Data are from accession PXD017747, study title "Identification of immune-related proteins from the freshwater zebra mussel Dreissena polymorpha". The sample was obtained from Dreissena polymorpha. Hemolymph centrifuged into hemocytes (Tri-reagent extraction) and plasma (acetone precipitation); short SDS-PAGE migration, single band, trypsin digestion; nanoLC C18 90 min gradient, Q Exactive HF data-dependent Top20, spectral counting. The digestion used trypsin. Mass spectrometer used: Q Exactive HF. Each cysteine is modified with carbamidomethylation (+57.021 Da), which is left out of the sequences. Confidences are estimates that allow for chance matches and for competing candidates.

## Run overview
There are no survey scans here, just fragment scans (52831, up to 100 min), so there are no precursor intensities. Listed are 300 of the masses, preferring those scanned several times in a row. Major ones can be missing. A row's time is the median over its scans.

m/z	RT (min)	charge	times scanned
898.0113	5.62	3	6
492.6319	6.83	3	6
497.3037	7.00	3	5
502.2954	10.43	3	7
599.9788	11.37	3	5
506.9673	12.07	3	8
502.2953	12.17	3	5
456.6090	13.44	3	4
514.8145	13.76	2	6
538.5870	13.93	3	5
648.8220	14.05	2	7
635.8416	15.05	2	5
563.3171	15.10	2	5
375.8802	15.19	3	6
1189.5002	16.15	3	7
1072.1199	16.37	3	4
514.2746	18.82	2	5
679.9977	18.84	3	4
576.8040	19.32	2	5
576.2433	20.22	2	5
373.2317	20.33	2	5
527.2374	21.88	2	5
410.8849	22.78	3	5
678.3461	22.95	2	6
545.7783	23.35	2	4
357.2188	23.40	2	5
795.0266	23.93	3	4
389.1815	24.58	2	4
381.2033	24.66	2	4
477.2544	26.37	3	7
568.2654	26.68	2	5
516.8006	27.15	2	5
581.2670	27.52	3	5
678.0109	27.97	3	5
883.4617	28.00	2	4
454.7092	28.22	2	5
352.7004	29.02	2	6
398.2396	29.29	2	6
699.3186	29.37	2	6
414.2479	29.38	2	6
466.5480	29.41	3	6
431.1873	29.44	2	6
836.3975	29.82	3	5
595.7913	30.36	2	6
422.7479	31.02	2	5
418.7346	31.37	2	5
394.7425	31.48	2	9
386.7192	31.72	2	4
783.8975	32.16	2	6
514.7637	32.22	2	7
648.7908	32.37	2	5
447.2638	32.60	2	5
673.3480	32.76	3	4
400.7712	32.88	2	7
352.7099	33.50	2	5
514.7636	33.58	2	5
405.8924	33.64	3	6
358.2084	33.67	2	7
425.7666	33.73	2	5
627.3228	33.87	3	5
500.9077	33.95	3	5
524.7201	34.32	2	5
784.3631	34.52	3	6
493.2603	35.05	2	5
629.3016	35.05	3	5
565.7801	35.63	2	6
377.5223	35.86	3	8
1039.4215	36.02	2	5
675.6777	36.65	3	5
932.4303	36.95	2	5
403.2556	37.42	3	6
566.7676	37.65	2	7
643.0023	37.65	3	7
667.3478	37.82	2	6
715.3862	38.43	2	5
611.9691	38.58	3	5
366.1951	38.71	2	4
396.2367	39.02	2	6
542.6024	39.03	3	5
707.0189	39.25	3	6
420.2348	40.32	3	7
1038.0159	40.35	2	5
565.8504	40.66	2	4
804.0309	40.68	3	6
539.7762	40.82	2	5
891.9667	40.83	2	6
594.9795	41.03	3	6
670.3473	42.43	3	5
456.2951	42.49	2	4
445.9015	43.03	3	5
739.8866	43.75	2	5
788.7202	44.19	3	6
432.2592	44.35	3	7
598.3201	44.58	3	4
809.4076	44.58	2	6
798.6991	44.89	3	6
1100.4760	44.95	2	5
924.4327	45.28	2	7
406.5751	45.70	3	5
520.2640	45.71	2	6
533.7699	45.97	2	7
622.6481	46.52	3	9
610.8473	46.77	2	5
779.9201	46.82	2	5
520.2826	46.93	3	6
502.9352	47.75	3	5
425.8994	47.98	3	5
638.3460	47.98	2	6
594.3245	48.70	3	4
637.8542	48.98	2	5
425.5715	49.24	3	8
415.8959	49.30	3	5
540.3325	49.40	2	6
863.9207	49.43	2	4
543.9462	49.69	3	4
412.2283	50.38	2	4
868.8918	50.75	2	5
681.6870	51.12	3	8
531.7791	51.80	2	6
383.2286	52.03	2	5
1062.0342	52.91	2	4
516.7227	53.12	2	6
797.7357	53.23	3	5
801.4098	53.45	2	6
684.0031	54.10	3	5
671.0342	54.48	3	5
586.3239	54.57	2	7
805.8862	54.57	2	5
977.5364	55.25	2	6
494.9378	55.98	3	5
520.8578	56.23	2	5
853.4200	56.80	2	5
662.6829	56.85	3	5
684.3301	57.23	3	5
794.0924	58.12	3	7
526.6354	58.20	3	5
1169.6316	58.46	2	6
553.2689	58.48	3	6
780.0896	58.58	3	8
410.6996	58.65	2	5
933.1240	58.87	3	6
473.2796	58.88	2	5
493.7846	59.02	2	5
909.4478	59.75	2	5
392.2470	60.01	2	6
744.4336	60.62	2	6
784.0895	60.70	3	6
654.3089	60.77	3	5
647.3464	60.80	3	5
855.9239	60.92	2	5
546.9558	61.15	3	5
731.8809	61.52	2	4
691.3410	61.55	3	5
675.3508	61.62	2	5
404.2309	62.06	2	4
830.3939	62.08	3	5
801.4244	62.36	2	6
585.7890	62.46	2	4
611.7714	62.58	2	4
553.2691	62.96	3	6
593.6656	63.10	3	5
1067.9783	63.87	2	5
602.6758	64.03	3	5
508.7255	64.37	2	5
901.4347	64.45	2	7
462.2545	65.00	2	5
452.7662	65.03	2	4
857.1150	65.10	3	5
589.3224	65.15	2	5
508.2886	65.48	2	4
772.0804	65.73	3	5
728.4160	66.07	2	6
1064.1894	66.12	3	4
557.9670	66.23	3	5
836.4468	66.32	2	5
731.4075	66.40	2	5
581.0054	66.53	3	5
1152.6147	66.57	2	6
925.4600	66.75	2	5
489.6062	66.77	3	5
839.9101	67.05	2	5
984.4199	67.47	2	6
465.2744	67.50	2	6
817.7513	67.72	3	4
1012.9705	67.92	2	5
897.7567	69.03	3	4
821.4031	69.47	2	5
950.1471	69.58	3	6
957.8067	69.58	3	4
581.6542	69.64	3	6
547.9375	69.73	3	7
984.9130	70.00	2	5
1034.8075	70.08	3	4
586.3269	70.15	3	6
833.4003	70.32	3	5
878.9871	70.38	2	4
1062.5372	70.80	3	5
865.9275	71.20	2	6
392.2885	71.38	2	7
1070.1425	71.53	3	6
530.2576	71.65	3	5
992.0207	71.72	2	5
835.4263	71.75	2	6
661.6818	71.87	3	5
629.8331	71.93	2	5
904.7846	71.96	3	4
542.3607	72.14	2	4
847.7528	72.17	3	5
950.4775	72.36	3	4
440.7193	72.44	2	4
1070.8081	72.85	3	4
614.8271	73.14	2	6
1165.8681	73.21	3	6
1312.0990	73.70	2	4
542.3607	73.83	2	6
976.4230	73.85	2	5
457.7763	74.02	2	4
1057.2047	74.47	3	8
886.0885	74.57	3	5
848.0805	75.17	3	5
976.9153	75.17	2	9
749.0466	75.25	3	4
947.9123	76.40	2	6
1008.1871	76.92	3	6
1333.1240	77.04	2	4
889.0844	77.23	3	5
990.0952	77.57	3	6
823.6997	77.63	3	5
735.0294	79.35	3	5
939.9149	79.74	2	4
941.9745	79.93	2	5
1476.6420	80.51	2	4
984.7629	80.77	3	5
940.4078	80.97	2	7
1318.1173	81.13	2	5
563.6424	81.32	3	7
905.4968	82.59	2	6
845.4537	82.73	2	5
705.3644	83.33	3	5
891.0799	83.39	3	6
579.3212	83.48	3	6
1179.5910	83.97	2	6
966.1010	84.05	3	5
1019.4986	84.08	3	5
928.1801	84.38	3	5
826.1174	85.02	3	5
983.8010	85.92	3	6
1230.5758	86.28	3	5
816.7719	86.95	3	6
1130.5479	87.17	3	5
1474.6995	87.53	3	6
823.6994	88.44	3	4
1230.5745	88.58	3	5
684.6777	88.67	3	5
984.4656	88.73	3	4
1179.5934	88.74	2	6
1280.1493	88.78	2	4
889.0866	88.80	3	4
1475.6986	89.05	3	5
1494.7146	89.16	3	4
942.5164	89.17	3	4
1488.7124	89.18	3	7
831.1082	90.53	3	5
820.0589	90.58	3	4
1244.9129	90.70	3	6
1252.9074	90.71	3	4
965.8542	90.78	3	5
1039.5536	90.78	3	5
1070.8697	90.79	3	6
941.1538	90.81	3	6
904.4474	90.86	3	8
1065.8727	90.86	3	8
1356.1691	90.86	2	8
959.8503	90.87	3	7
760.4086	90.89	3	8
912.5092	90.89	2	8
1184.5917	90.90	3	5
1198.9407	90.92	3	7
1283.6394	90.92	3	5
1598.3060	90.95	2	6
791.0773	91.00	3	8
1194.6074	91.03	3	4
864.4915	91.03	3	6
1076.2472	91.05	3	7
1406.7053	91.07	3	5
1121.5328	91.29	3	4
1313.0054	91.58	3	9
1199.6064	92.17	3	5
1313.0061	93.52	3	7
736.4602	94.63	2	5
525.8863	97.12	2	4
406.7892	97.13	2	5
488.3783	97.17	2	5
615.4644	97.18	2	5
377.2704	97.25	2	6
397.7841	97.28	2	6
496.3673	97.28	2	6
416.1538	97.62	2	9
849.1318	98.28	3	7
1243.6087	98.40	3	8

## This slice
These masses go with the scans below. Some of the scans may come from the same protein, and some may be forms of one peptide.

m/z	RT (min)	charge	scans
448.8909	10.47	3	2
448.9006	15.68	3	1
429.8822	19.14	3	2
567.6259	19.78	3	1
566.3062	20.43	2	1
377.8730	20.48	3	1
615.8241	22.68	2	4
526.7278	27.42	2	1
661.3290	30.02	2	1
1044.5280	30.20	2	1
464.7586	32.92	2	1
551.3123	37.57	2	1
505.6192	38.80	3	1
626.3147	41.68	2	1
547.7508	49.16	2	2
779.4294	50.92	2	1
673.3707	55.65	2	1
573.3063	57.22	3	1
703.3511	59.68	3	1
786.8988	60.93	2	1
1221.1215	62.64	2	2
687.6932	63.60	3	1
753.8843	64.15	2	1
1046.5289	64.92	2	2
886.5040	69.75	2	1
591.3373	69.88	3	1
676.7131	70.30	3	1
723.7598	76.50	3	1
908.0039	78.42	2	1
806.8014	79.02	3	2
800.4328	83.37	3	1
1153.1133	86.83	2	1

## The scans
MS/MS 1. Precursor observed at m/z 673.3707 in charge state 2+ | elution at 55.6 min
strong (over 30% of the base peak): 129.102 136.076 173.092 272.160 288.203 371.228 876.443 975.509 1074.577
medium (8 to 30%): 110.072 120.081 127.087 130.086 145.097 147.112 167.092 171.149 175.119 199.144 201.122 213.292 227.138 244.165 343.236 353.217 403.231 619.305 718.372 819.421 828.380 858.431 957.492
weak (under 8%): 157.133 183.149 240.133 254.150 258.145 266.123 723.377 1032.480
Candidates:
- TAVVVGTVTDDLR (high)
Peak labels: 175.119: y1, 288.203: y2, 403.231: y3, 619.305: y5, 718.372: y6, 819.421: y7, 876.443: y8, 975.509: y9, 1074.577: y10, 173.092: b2, 272.160: b3, 371.228: b4, 858.431: y8-H2O, 957.492: y9-H2O, 254.150: b3-H2O, 353.217: b4-H2O, 145.097: a2, 244.165: a3, 343.236: a4, 171.149: int VV-CO, 199.144: int VV, 201.122: int TV, 240.133: int VGT-H2O, 258.145: int VGT

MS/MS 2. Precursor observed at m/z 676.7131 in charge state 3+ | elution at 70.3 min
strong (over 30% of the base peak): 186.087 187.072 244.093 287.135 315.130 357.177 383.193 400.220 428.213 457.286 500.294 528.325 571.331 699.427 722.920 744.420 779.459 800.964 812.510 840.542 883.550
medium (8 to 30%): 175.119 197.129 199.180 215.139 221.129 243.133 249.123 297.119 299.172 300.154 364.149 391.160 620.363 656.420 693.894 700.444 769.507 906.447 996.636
Candidates:
- AGGEILTFDQLALKAPK(+43.01)GR (medium)
- AGGEILTFDQLALK(+43.01)APKGR (very low)
The peaks do not settle the modification site.
Peak labels under the best match: 175.119: y1, 500.294: y4, 571.331: y5, 699.427: y6, 812.510: y7, 883.550: y8, 996.636: y9, 620.363: y11^2, 693.894: y12^2, 744.420: y13^2, 800.964: y14^2, 186.087: b3, 315.130: b4, 428.213: b5, 297.119: b4-H2O, 287.135: a4, 400.220: a5, 187.072: int GE, 197.129: int LT-H2O, 215.139: int LT, 221.129: int TF-CO, 243.133: int EI, 244.093: int DQ, 249.123: int TF, 300.154: int GEI, 357.177: int DQL, 364.149: int TFD, 391.160: int FDQ

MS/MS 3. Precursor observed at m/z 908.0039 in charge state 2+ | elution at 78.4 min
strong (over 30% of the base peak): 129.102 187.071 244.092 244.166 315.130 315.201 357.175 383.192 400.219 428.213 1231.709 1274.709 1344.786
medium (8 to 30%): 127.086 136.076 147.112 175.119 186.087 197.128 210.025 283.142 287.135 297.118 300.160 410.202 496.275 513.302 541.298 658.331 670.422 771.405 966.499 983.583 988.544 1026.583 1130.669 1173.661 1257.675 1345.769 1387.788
Candidates:
- AGGEILTFDQLALK(+43.01)APK (fairly high)
Peak labels: 147.112: y1, 244.166: y2, 315.201: y3, 670.422: y6, 1026.583: y9, 1173.661: y10, 1274.709: y11, 1387.788: y12, 186.087: b3, 315.130: b4, 428.213: b5, 541.298: b6, 129.102: y1-H2O, 1257.675: y11-NH3, 297.118: b4-H2O, 410.202: b5-H2O, 771.405: b8-H2O, 287.135: a4, 400.219: a5, 513.302: a6, 187.071: int GE, 244.092: int DQ, 357.175: int DQL

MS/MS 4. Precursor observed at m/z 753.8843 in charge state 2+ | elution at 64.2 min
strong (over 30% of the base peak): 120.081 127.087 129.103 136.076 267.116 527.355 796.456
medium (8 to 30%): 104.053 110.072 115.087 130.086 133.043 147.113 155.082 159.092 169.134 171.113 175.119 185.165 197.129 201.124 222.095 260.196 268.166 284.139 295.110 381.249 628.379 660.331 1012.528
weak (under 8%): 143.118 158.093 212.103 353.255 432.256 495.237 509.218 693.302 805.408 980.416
Candidates:
- GPGPWSEPGDPGLLK (high)
Peak labels: 147.113: y1, 260.196: y2, 527.355: y5, 796.456: y8, 1012.528: y10, 155.082: b2, 212.103: b3, 495.237: b5, 980.416: b10, 129.103: y1-H2O, 130.086: y1-NH3, 693.302: b7-H2O, 127.087: a2, 143.118: int GL-CO, 171.113: int GL, 268.166: int PGL, 284.139: int PW, 381.249: int PGLL, 159.092: immonium W

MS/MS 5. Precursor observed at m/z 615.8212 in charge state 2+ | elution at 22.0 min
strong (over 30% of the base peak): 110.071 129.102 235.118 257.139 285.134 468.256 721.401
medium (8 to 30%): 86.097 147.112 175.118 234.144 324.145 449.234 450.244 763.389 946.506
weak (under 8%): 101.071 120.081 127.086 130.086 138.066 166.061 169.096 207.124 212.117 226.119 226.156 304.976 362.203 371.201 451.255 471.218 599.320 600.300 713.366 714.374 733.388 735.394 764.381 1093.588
Candidates:
- HFGPAPGVPHSK (high)
Peak labels: 147.112: y1, 234.144: y2, 371.201: y3, 468.256: y4, 721.401: y7, 946.506: y10, 1093.588: y11, 285.134: b2, 763.389: b8, 129.102: y1-H2O, 130.086: y1-NH3, 450.244: y4-H2O, 324.145: b3-H2O, 257.139: a2, 735.394: a8, 169.096: int PA, 207.124: int PH-CO, 226.119: int GPA, 235.118: int PH, 110.071: immonium H, 120.081: immonium F

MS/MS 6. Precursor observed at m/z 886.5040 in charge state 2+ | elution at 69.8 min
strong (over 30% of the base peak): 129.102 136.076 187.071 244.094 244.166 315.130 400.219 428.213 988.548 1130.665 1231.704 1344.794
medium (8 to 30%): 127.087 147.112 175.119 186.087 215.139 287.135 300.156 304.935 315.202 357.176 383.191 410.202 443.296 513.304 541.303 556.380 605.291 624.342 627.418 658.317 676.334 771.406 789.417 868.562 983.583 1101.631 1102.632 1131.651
Relative to scan 3, this peptide measures about 43.00 Da lighter. The peaks in common include scan 3's b3, b4, b5, b6, y1, y2 and y3. Moved by the same mass: that scan's y6 to 627.418, y9 to 983.583, y10 to 1130.665, y11 to 1231.704, y12 to 1344.794.
Candidates:
- AGGEILTFDQLALKAPK (high)
Peak labels: 147.112: y1, 244.166: y2, 315.202: y3, 443.296: y4, 556.380: y5, 627.418: y6, 868.562: y8, 983.583: y9, 1130.665: y10, 1231.704: y11, 1344.794: y12, 186.087: b3, 315.130: b4, 428.213: b5, 541.303: b6, 789.417: b8, 129.102: y1-H2O, 410.202: b5-H2O, 624.342: b7-H2O, 771.406: b8-H2O, 287.135: a4, 400.219: a5, 513.304: a6, 187.071: int GE, 215.139: int LT, 244.094: int DQ, 300.156: int GEI, 357.176: int DQL

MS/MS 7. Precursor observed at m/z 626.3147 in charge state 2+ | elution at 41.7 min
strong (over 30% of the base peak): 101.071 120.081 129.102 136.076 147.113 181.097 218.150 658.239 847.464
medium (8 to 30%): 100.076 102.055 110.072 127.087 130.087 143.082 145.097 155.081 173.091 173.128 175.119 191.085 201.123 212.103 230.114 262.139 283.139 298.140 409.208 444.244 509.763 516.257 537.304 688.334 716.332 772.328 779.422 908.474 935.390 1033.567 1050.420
Candidates: unknown

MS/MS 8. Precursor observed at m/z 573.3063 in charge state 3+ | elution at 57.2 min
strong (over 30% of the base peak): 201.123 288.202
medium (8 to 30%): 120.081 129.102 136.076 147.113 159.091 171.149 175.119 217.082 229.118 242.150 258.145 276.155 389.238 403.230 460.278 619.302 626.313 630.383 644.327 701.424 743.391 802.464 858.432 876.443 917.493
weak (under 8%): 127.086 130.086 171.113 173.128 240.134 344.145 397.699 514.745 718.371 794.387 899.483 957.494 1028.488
Against scan 1, the neutral mass is about 372.17 Da heavier. Recurring here: scan 1's y1, y2, y3, y5, y6 and y8. Moved by the same mass: scan 1's b3 to 644.327 (b6 here), b4 to 743.391 (b7 here).
Candidates:
- EDKTAVVVGTVTDDLR (high)
Peak labels: 175.119: y1, 288.202: y2, 403.230: y3, 619.302: y5, 718.371: y6, 876.443: y8, 644.327: b6, 743.391: b7, 899.483: b9, 858.432: y8-H2O, 957.494: y9-H2O, 626.313: b6-H2O, 217.082: a2, 240.134: int VGT-H2O, 258.145: int VGT, 344.145: int DDL

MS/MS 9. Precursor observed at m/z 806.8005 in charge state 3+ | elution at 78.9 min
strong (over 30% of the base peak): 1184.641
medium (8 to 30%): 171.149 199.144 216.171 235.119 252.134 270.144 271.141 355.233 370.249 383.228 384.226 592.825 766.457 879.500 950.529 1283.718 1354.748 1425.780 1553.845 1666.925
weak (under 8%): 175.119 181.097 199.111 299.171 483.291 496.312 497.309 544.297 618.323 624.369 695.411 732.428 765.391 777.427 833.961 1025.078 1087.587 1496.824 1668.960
Candidates:
- IGALTEKVGHNRQLTLGNLNIR selected as M+1 (very low)
Peak labels: 175.119: y1, 355.233: b4, 695.411: b7-H2O

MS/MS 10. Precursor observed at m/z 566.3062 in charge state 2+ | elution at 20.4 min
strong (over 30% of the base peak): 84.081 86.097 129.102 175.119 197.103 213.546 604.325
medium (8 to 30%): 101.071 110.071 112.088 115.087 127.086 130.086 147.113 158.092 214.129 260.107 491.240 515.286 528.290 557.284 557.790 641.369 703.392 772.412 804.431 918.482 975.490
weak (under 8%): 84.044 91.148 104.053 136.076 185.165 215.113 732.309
Candidates:
- GRNTVLMQGR (high)
Peak labels: 175.119: y1, 491.240: y4, 604.325: y5, 703.392: y6, 804.431: y7, 918.482: y8, 214.129: b2, 528.290: b5, 641.369: b6, 772.412: b7, 158.092: y1-NH3, 215.113: y2-NH3, 197.103: b2-NH3, 557.790: prec-NH3^2, 260.107: int MQ, 84.044: immonium Q-NH3, 86.097: immonium L/I, 101.071: immonium Q, 104.053: immonium M, 112.088: immonium R-NH3

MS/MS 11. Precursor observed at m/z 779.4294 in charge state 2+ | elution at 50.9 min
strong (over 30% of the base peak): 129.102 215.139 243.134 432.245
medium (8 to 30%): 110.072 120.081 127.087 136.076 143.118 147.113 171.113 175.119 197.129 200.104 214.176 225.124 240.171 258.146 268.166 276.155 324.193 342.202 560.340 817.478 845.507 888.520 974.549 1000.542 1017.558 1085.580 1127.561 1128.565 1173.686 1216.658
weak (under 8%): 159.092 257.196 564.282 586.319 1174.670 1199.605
Candidates:
- EIVAQEATLK(+43.01)GVEK (medium)
Peak labels: 147.113: y1, 276.155: y2, 432.245: y4, 817.478: y7, 888.520: y8, 1017.558: y9, 1216.658: y11, 243.134: b2, 342.202: b3, 129.102: y1-H2O, 258.146: y2-H2O, 586.319: y5-NH3, 225.124: b2-H2O, 324.193: b3-H2O, 215.139: a2, 143.118: int VA-CO, 171.113: int VA, 200.104: int AQ

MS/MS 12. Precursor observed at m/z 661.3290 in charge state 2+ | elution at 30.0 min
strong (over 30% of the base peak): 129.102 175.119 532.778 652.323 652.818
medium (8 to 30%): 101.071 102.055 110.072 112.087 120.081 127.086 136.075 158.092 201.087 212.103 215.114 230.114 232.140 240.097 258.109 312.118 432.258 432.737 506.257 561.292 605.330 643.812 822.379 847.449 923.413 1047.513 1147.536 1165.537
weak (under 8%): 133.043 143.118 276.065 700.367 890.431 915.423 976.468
Candidates:
- QEAEFRESIGR (high)
Peak labels: 175.119: y1, 232.140: y2, 432.258: y4, 561.292: y5, 432.737: y7^2, 532.778: y9^2, 258.109: b2, 1147.536: b10, 158.092: y1-NH3, 215.114: y2-NH3, 700.367: y6-NH3, 847.449: y7-NH3, 1047.513: y9-NH3, 240.097: b2-H2O, 312.118: b3-NH3, 101.071: a1, 230.114: a2, 652.323: prec-H2O^2, 652.818: prec-NH3^2, 201.087: int EA, 102.055: immonium E, 112.087: immonium R-NH3, 120.081: immonium F

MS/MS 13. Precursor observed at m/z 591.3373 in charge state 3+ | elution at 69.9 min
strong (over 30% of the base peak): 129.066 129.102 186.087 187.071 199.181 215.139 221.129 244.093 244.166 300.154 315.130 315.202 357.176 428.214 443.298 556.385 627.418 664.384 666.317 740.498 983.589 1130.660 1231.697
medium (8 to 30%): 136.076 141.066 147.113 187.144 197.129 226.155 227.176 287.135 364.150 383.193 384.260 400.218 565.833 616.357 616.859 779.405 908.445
Same neutral mass as scan 6, in a different charge state and at about the same time. The peaks in common include scan 6's y2, y3, y4, y5, y6, y9, y10 and y11.
Candidates:
- AGGEILTFDQLALKAPK (high)
Peak labels: 147.113: y1, 244.166: y2, 315.202: y3, 443.298: y4, 556.385: y5, 627.418: y6, 740.498: y7, 983.589: y9, 1130.660: y10, 565.833: y10^2, 1231.697: y11, 616.357: y11^2, 129.066: b2, 186.087: b3, 315.130: b4, 428.214: b5, 129.102: y1-H2O, 226.155: y2-H2O, 664.384: y12-NH3^2, 287.135: a4, 400.218: a5, 187.071: int GE, 187.144: int LT-CO, 197.129: int LT-H2O, 199.181: int IL-CO, 215.139: int LT, 227.176: int IL, 244.093: int DQ, 300.154: int GEI, 357.176: int DQL, 364.150: int TFD, 384.260: int ALKA, 616.859: y11^2+i

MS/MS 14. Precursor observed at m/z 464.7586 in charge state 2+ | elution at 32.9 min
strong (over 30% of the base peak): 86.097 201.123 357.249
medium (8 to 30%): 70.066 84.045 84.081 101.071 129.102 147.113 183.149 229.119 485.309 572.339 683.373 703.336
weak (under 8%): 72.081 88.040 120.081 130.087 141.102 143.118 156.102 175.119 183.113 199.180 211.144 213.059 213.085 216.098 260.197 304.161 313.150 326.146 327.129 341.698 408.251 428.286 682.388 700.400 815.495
Candidates:
- DIQSGAPLK (high)
Peak labels: 147.113: y1, 260.197: y2, 357.249: y3, 428.286: y4, 485.309: y5, 572.339: y6, 700.400: y7, 229.119: b2, 129.102: y1-H2O, 130.087: y1-NH3, 682.388: y7-H2O, 683.373: y7-NH3, 341.698: y7-H2O^2, 88.040: a1, 201.123: a2, 183.149: int PL-CO, 211.144: int PL, 216.098: int QS, 313.150: int SGAP, 70.066: immonium P, 84.045: immonium Q-NH3, 84.081: immonium K-NH3, 86.097: immonium L/I, 101.071: immonium Q

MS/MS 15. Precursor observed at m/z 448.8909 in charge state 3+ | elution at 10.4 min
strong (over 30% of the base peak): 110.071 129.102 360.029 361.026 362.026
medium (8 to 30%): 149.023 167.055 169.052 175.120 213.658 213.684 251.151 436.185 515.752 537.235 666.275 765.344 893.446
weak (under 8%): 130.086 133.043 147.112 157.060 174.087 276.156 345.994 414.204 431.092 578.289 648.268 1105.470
Candidates:
- NSLHKVETCEK (high)
Peak labels: 147.112: y1, 276.156: y2, 436.185: y3, 537.235: y4, 666.275: y5, 765.344: y6, 893.446: y7, 515.752: y8^2, 129.102: y1-H2O, 130.086: y1-NH3, 648.268: y5-H2O, 174.087: a2, 110.071: immonium H, 133.043: immonium C(cam)

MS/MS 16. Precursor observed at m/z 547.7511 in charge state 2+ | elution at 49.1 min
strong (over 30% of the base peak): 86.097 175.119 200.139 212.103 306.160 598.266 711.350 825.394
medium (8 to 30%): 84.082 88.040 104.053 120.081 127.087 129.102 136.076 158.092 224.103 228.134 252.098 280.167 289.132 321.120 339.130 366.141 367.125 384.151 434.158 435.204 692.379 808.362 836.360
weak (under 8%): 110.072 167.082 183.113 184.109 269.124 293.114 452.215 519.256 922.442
Candidates:
- DGPNIYEMR (high)
Peak labels: 175.119: y1, 306.160: y2, 435.204: y3, 598.266: y4, 711.350: y5, 825.394: y6, 922.442: y7, 384.151: b4, 158.092: y1-NH3, 289.132: y2-NH3, 808.362: y6-NH3, 252.098: b3-H2O, 366.141: b4-H2O, 367.125: b4-NH3, 88.040: a1, 184.109: int PN-CO, 200.139: int NI-CO, 212.103: int PN, 228.134: int NI, 269.124: int GPN, 293.114: int YE, 86.097: immonium L/I, 104.053: immonium M, 136.076: immonium Y

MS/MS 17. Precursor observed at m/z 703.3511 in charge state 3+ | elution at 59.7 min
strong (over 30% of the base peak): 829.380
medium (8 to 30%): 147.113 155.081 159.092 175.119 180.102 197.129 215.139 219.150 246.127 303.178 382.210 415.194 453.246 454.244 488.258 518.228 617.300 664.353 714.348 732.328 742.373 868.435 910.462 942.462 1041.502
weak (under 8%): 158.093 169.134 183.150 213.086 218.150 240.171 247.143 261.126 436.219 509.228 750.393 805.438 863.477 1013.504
Candidates:
- LM(+15.99)QEPVPGINAIPDEQNAR (high)
Peak labels: 175.119: y1, 488.258: y4, 617.300: y5, 732.328: y6, 829.380: y7, 415.194: y7^2, 942.462: y8, 1013.504: y9, 261.126: b2, 518.228: b4, 714.348: b6, 158.093: y1-NH3, 197.129: b2-CH4SO, 155.081: int PG, 213.086: int PD, 382.210: int PGIN, 453.246: int PGINA

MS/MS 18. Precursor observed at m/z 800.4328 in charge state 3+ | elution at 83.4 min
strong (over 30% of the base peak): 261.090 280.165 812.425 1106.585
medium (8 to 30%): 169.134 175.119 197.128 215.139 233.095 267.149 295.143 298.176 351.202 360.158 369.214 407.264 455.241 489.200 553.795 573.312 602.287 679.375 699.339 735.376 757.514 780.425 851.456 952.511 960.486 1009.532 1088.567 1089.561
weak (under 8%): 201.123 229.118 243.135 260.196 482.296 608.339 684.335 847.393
Candidates:
- MEVELPLPVTALPGTATANAYIK (high)
Peak labels: 260.196: y2, 608.339: y5, 679.375: y6, 780.425: y7, 851.456: y8, 952.511: y9, 1009.532: y10, 1106.585: y11, 553.795: y11^2, 261.090: b2, 360.158: b3, 489.200: b4, 602.287: b5, 699.339: b6, 812.425: b7, 1088.567: y11-H2O, 1089.561: y11-NH3, 233.095: a2, 169.134: int PV-CO, 197.128: int PV, 201.123: int VT, 215.139: int EL-CO, 229.118: int EV, 243.135: int EL, 280.165: int PVT-H2O, 298.176: int PVT, 369.214: int PVTA, 407.264: int PLPV, 482.296: int PVTAL

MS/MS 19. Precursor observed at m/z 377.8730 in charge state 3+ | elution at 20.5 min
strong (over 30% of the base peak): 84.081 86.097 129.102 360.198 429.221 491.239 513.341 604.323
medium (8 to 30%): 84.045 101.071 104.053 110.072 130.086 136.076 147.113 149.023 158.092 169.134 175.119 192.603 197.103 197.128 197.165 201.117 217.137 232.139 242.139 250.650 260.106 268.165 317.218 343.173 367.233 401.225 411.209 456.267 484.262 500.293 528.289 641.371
Same neutral mass as scan 10, in a different charge state and at about the same time. Recurring here: that scan's b5, b6, y1, y4 and y5.
Candidates:
- GRNTVLMQGR (high)
Peak labels: 175.119: y1, 232.139: y2, 360.198: y3, 491.239: y4, 604.323: y5, 429.221: b4, 528.289: b5, 641.371: b6, 158.092: y1-NH3, 343.173: y3-NH3, 197.103: b2-NH3, 411.209: b4-H2O, 401.225: a4, 500.293: a5, 260.106: int MQ, 84.045: immonium Q-NH3, 86.097: immonium L/I, 101.071: immonium Q, 104.053: immonium M

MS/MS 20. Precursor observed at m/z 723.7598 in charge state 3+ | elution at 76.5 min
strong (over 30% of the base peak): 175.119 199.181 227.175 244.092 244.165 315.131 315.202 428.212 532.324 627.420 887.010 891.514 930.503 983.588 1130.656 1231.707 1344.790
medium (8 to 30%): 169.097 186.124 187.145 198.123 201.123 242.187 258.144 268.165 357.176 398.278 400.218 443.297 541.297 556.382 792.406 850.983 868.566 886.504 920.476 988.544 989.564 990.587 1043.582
Compared with scan 6, this peptide measures about 397.26 Da heavier. Recurring here: scan 6's y4, y5, y6, y8, y9, y10, y11 and y12.
Candidates:
- ILK(+43.01)AGGEILTFDQLALKAPK (fairly high)
Peak labels: 244.165: y2, 315.202: y3, 443.297: y4, 556.382: y5, 627.420: y6, 868.566: y8, 983.588: y9, 1130.656: y10, 1231.707: y11, 1344.790: y12, 850.983: y16^2, 886.504: y17^2, 227.175: b2, 398.278: b3, 199.181: a2, 169.097: int AP, 242.187: int LK, 244.092: int DQ, 315.131: int AGGE, 357.176: int DQL, 428.212: int DQLA, 887.010: y17^2+i

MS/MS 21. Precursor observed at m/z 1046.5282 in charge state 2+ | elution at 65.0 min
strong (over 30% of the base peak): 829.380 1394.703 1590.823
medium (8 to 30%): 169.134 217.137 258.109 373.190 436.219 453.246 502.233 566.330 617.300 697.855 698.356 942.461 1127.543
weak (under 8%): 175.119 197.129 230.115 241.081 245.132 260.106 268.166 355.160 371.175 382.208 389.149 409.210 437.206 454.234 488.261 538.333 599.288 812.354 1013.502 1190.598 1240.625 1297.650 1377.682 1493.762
Against scan 17, the neutral mass is about 15.99 Da lighter. Recurring here: scan 17's y1, y4, y5, y7, y8 and y9. Shifted by that mass: scan 17's b2 to 245.132, b4 to 502.233, b6 to 698.356.
Candidates:
- LMQEPVPGINAIPDEQNAR (high)
Peak labels: 175.119: y1, 488.261: y4, 617.300: y5, 829.380: y7, 942.461: y8, 1013.502: y9, 1127.543: y10, 1240.625: y11, 1297.650: y12, 1394.703: y13, 697.855: y13^2, 1493.762: y14, 1590.823: y15, 245.132: b2, 373.190: b3, 502.233: b4, 599.288: b5, 698.356: b6, 812.354: y7-NH3, 1377.682: y13-NH3, 217.137: a2, 169.134: int PV-CO, 197.129: int PV, 230.115: int QE-CO, 258.109: int QE, 260.106: int MQ, 268.166: int PGI, 355.160: int QEP, 382.208: int PGIN, 389.149: int MQE, 453.246: int PGINA, 566.330: int PGINAI

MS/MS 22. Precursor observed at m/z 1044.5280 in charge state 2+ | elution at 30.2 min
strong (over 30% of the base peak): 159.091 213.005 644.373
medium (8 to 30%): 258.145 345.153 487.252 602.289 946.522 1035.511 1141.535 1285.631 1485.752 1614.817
Candidates:
- TGWKESISHDKATQELEK selected as M+1 (fairly high)
Peak labels: 946.522: y8, 1285.631: y11, 1485.752: y13, 1614.817: y14, 345.153: b3, 602.289: b5, 1141.535: b10, 258.145: y2-H2O, 1035.511: prec-NH3^2, 159.091: immonium W

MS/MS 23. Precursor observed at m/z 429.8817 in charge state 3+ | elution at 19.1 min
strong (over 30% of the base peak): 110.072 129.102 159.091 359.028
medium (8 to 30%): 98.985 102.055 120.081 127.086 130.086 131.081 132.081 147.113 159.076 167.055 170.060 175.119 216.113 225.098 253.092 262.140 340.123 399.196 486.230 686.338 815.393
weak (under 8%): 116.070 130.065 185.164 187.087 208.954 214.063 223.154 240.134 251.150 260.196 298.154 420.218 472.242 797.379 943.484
Candidates:
- TGWKESISHDK (high)
Peak labels: 147.113: y1, 262.140: y2, 399.196: y3, 486.230: y4, 815.393: y7, 943.484: y8, 472.242: y8^2, 159.076: b2, 129.102: y1-H2O, 130.086: y1-NH3, 797.379: y7-H2O, 131.081: a2, 225.098: int SH, 253.092: int HD, 340.123: int SHD, 102.055: immonium E, 110.072: immonium H, 159.091: immonium W

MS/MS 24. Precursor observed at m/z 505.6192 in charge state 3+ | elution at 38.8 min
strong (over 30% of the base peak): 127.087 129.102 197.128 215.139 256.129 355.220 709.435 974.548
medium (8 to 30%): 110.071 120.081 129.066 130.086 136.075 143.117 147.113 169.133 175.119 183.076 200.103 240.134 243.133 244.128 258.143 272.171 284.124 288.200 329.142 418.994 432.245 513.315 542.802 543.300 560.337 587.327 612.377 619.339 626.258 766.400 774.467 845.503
Candidates:
- EIVAQEATLKGVEK (high)
Peak labels: 147.113: y1, 432.245: y4, 560.337: y5, 774.467: y7, 845.503: y8, 974.548: y9, 587.327: y11^2, 243.133: b2, 129.102: y1-H2O, 130.086: y1-NH3, 258.143: y2-H2O, 542.802: y10-H2O^2, 543.300: y10-NH3^2, 215.139: a2, 329.142: int AQE

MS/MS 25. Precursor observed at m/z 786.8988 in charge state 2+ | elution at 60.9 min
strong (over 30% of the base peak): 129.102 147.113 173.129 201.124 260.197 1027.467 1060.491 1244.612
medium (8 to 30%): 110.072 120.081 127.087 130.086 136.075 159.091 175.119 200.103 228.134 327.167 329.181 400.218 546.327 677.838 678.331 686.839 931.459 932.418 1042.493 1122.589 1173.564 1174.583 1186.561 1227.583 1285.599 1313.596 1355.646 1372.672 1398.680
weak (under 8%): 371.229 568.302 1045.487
Candidates:
- TVQAIETFDASQLK plus a sodium ion in place of a proton (+21.982 Da), site not determined (fairly high)
Peak labels: 147.113: y1, 260.197: y2, 546.327: y5, 1060.491: y9, 1173.564: y10, 1244.612: y11, 1372.672: y12, 686.839: y12^2, 201.124: b2, 329.181: b3, 400.218: b4, 1027.467: b9, 1313.596: b12, 129.102: y1-H2O, 130.086: y1-NH3, 371.229: y3-NH3, 1227.583: y11-NH3, 1355.646: y12-NH3, 677.838: y12-H2O^2, 678.331: y12-NH3^2, 173.129: a2, 1285.599: a12, 200.103: int QA, 228.134: int VQ, 120.081: immonium F

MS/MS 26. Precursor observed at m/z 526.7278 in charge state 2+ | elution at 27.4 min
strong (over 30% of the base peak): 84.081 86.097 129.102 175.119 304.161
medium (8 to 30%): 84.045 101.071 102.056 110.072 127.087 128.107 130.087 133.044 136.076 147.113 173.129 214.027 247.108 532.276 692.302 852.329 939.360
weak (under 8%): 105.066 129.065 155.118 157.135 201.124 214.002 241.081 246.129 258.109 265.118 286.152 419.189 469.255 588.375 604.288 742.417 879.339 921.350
Candidates:
- LSCCIDER (high)
Peak labels: 175.119: y1, 304.161: y2, 419.189: y3, 532.276: y4, 692.302: y5, 852.329: y6, 939.360: y7, 201.124: b2, 286.152: y2-H2O, 921.350: y7-H2O, 173.129: a2, 84.045: immonium E-H2O, 86.097: immonium L/I, 102.056: immonium E, 133.044: immonium C(cam)

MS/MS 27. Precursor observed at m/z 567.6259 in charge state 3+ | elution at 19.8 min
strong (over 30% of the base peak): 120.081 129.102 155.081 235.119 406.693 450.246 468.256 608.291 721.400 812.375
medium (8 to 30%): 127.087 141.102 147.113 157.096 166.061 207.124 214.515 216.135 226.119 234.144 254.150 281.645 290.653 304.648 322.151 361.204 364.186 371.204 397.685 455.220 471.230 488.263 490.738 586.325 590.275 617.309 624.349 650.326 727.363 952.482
Against scan 5, the neutral mass is about 470.23 Da heavier. The peaks in common include scan 5's y1, y2, y3, y4 and y7.
Candidates:
- EANRHFGPAPGVPHSK (high)
Peak labels: 147.113: y1, 234.144: y2, 371.204: y3, 468.256: y4, 624.349: y6, 721.400: y7, 361.204: y7^2, 471.230: b4, 608.291: b5, 304.648: b5^2, 812.375: b7, 406.693: b7^2, 455.220: b8^2, 490.738: b9^2, 617.309: b12^2, 129.102: y1-H2O, 216.135: y2-H2O, 450.246: y4-H2O, 226.119: y4-NH3^2, 590.275: b5-H2O, 397.685: b7-H2O^2, 127.087: int GP-CO, 155.081: int GP, 157.096: int GV, 207.124: int PH-CO, 235.119: int PH, 254.150: int PGV, 322.151: int PHS, 488.263: int PGVPH, 120.081: immonium F

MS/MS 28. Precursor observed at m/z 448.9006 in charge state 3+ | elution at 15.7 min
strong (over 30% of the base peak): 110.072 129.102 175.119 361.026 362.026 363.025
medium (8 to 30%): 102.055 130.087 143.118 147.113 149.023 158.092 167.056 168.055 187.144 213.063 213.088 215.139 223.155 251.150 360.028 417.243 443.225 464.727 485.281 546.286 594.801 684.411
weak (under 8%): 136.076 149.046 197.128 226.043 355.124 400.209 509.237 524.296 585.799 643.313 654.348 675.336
Candidates:
- RVREEEELER (fairly high)
Peak labels: 175.119: y1, 417.243: y3, 546.286: y4, 675.336: y5, 594.801: y9^2, 400.209: b6^2, 464.727: b7^2, 585.799: b9^2, 158.092: y1-NH3, 524.296: b4-NH3, 443.225: prec-NH3^3, 102.055: immonium E

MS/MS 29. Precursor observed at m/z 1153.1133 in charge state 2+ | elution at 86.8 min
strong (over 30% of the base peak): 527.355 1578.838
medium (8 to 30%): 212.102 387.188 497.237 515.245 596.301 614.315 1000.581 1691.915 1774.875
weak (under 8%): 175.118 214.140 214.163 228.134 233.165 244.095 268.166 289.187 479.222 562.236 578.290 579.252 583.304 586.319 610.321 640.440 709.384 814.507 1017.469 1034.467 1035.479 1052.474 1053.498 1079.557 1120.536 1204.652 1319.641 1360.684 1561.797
Candidates:
- GAVGTEVIPNYGFWSSLPGLIK (fairly high)
Peak labels: 527.355: y5, 640.440: y6, 814.507: y8, 1000.581: y9, 1578.838: y14, 1691.915: y15, 228.134: b3, 515.245: b6, 614.315: b7, 1561.797: y14-NH3, 497.237: b6-H2O, 596.301: b7-H2O, 709.384: b8-H2O, 586.319: a7, 212.102: int PN, 268.166: int LPG, 387.188: int VGTE, 579.252: int PNYGF

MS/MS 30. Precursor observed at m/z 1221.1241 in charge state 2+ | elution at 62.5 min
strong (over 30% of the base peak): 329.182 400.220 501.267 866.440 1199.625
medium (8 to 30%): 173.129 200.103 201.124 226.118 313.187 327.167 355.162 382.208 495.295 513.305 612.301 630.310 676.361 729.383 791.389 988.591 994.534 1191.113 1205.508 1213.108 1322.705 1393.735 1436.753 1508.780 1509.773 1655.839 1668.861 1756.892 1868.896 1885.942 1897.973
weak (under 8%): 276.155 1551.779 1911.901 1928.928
Candidates: none found

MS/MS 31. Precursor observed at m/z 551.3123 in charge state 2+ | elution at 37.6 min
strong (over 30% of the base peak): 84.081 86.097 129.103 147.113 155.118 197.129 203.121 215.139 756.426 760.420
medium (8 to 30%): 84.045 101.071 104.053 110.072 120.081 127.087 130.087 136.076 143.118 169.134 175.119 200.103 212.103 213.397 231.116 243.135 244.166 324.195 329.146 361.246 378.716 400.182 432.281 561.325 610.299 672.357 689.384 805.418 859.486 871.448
Relative to scan 24, the neutral mass is about 413.23 Da lighter. The peaks in common include that scan's b2 and y1. Shifted by that mass: that scan's y7 to 361.246 (y3 here), y8 to 432.281 (y4 here), y9 to 561.325 (y5 here).
Candidates:
- EIVAQEATLK (high)
Peak labels: 147.113: y1, 361.246: y3, 432.281: y4, 561.325: y5, 689.384: y6, 760.420: y7, 859.486: y8, 243.135: b2, 129.103: y1-H2O, 130.087: y1-NH3, 672.357: y6-NH3, 324.195: b3-H2O, 215.139: a2, 329.146: int AQE, 400.182: int AQEA, 84.045: immonium E-H2O, 84.081: immonium K-NH3, 86.097: immonium L/I, 101.071: immonium Q

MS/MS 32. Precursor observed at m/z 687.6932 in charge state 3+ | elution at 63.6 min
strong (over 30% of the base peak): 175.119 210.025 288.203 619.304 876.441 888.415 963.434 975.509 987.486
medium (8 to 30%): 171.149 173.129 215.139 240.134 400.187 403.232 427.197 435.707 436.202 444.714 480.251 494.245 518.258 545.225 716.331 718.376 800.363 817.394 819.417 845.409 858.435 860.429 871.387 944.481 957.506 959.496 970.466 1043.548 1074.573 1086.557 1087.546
Compared with scan 8, this peptide measures about 343.16 Da heavier. Shared peaks include scan 8's y1, y2, y3, y5, y6 and y8. Moved by the same mass: that scan's b6 to 987.486 (b9 here), b7 to 1086.557 (b10 here).
Candidates:
- SGREDK(+43.01)TAVVVGTVTDDLR (fairly high)
Peak labels: 175.119: y1, 288.203: y2, 403.232: y3, 518.258: y4, 619.304: y5, 718.376: y6, 819.417: y7, 876.441: y8, 975.509: y9, 1074.573: y10, 545.225: b5, 716.331: b6, 817.394: b7, 888.415: b8, 444.714: b8^2, 987.486: b9, 494.245: b9^2, 1086.557: b10, 858.435: y8-H2O, 957.506: y9-H2O, 800.363: b7-NH3, 400.187: b7-H2O^2, 871.387: b8-NH3, 435.707: b8-H2O^2, 436.202: b8-NH3^2, 970.466: b9-NH3, 959.496: a9

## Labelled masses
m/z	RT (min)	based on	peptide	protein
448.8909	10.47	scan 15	NSLHKVETCEK	Thymosin beta (A0A9D4KH13)
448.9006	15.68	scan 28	RVREEEELER	RWD domain-containing protein (A0A9D4CN51)
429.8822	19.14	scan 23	TGWKESISHDK	Thymosin beta (A0A9D4KH13)
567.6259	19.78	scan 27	EANRHFGPAPGVPHSK	Large ribosomal subunit protein uL15/eL18 domain-containing protein (A0A9D4MBF6)
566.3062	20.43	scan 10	GRNTVLMQGR	Large ribosomal subunit protein uL15/eL18 domain-containing protein (A0A9D4MBF6)
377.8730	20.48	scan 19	GRNTVLMQGR	Large ribosomal subunit protein uL15/eL18 domain-containing protein (A0A9D4MBF6)
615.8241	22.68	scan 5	HFGPAPGVPHSK	Large ribosomal subunit protein uL15/eL18 domain-containing protein (A0A9D4MBF6)
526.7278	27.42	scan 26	LSCCIDER	RWD domain-containing protein (A0A9D4CN51)
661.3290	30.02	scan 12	QEAEFRESIGR	Thymosin beta (A0A9D4KH13)
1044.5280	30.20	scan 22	TGWKESISHDKATQELEK selected as M+1	Thymosin beta (A0A9D4KH13)
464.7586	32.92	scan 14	DIQSGAPLK	Thymosin beta (A0A9D4KH13)
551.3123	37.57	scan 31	EIVAQEATLK	Thymosin beta (A0A9D4KH13)
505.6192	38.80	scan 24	EIVAQEATLKGVEK	Thymosin beta (A0A9D4KH13)
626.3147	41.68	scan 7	unlabelled	-
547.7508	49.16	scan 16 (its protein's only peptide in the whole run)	DGPNIYEMR	Uncharacterized protein (A0A9D4N1T4) (rests on one peptide)
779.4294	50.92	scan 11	EIVAQEATLK(+43.01)GVEK (uncertain)	Thymosin beta (A0A9D4KH13), if the peptide is right
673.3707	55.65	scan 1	TAVVVGTVTDDLR	Large ribosomal subunit protein uL15/eL18 domain-containing protein (A0A9D4MBF6)
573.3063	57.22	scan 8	EDKTAVVVGTVTDDLR	Large ribosomal subunit protein uL15/eL18 domain-containing protein (A0A9D4MBF6)
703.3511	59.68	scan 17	LM(+15.99)QEPVPGINAIPDEQNAR	UBC core domain-containing protein (A0A9D4JQT1)
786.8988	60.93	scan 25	TVQAIETFDASQLK + a sodium ion in place of a proton (+21.982 Da) (site open)	Thymosin beta (A0A9D4KH13)
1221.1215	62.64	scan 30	unlabelled	-
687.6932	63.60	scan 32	SGREDK(+43.01)TAVVVGTVTDDLR	Large ribosomal subunit protein uL15/eL18 domain-containing protein (A0A9D4MBF6)
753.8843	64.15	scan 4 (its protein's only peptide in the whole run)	GPGPWSEPGDPGLLK	Uncharacterized protein (A0A9D3YB05) (rests on one peptide)
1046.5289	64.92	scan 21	LMQEPVPGINAIPDEQNAR	UBC core domain-containing protein (A0A9D4JQT1)
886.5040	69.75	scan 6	AGGEILTFDQLALKAPK	Large ribosomal subunit protein uL15/eL18 domain-containing protein (A0A9D4MBF6)
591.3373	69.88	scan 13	AGGEILTFDQLALKAPK	Large ribosomal subunit protein uL15/eL18 domain-containing protein (A0A9D4MBF6)
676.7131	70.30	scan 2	AGGEILTFDQLALKAPK(+43.01)GR (site uncertain)	Large ribosomal subunit protein uL15/eL18 domain-containing protein (A0A9D4MBF6)
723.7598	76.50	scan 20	ILK(+43.01)AGGEILTFDQLALKAPK	Large ribosomal subunit protein uL15/eL18 domain-containing protein (A0A9D4MBF6)
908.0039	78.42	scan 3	AGGEILTFDQLALK(+43.01)APK	Large ribosomal subunit protein uL15/eL18 domain-containing protein (A0A9D4MBF6)
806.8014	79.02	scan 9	IGALTEKVGHNRQLTLGNLNIR selected as M+1 (only a guess)	-
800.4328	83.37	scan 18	MEVELPLPVTALPGTATANAYIK	Alpha-2-macroglobulin domain-containing protein (A0A9D4DPQ8)
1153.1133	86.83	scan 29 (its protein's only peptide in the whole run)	GAVGTEVIPNYGFWSSLPGLIK	Uncharacterized protein (A0A9D4HET1) (rests on one peptide)

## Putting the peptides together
- Scans 1, 2, 3, 5, 6, 8, 10, 13, 19, 20, 27 and 32: 9 peptides of Large ribosomal subunit protein uL15/eL18 domain-containing protein (DPMN_035853, A0A9D4MBF6). These scans cover residues 73-91, 113-142 and 147-162 of its 188 residues.
- Scans 12, 14, 15, 22, 23, 24, 25 and 31: 8 peptides of Thymosin beta (DPMN_113171, A0A9D4KH13). These scans cover residues 14-22, 43-56, 64-81, 109-119, 138-151 and 155-165 of its 182 residues. Scan 11 may belong here too.
- Scans 26 and 28: 2 peptides of RWD domain-containing protein (DPMN_053337, A0A9D4CN51). These scans cover residues 115-122 and 133-142 of its 233 residues.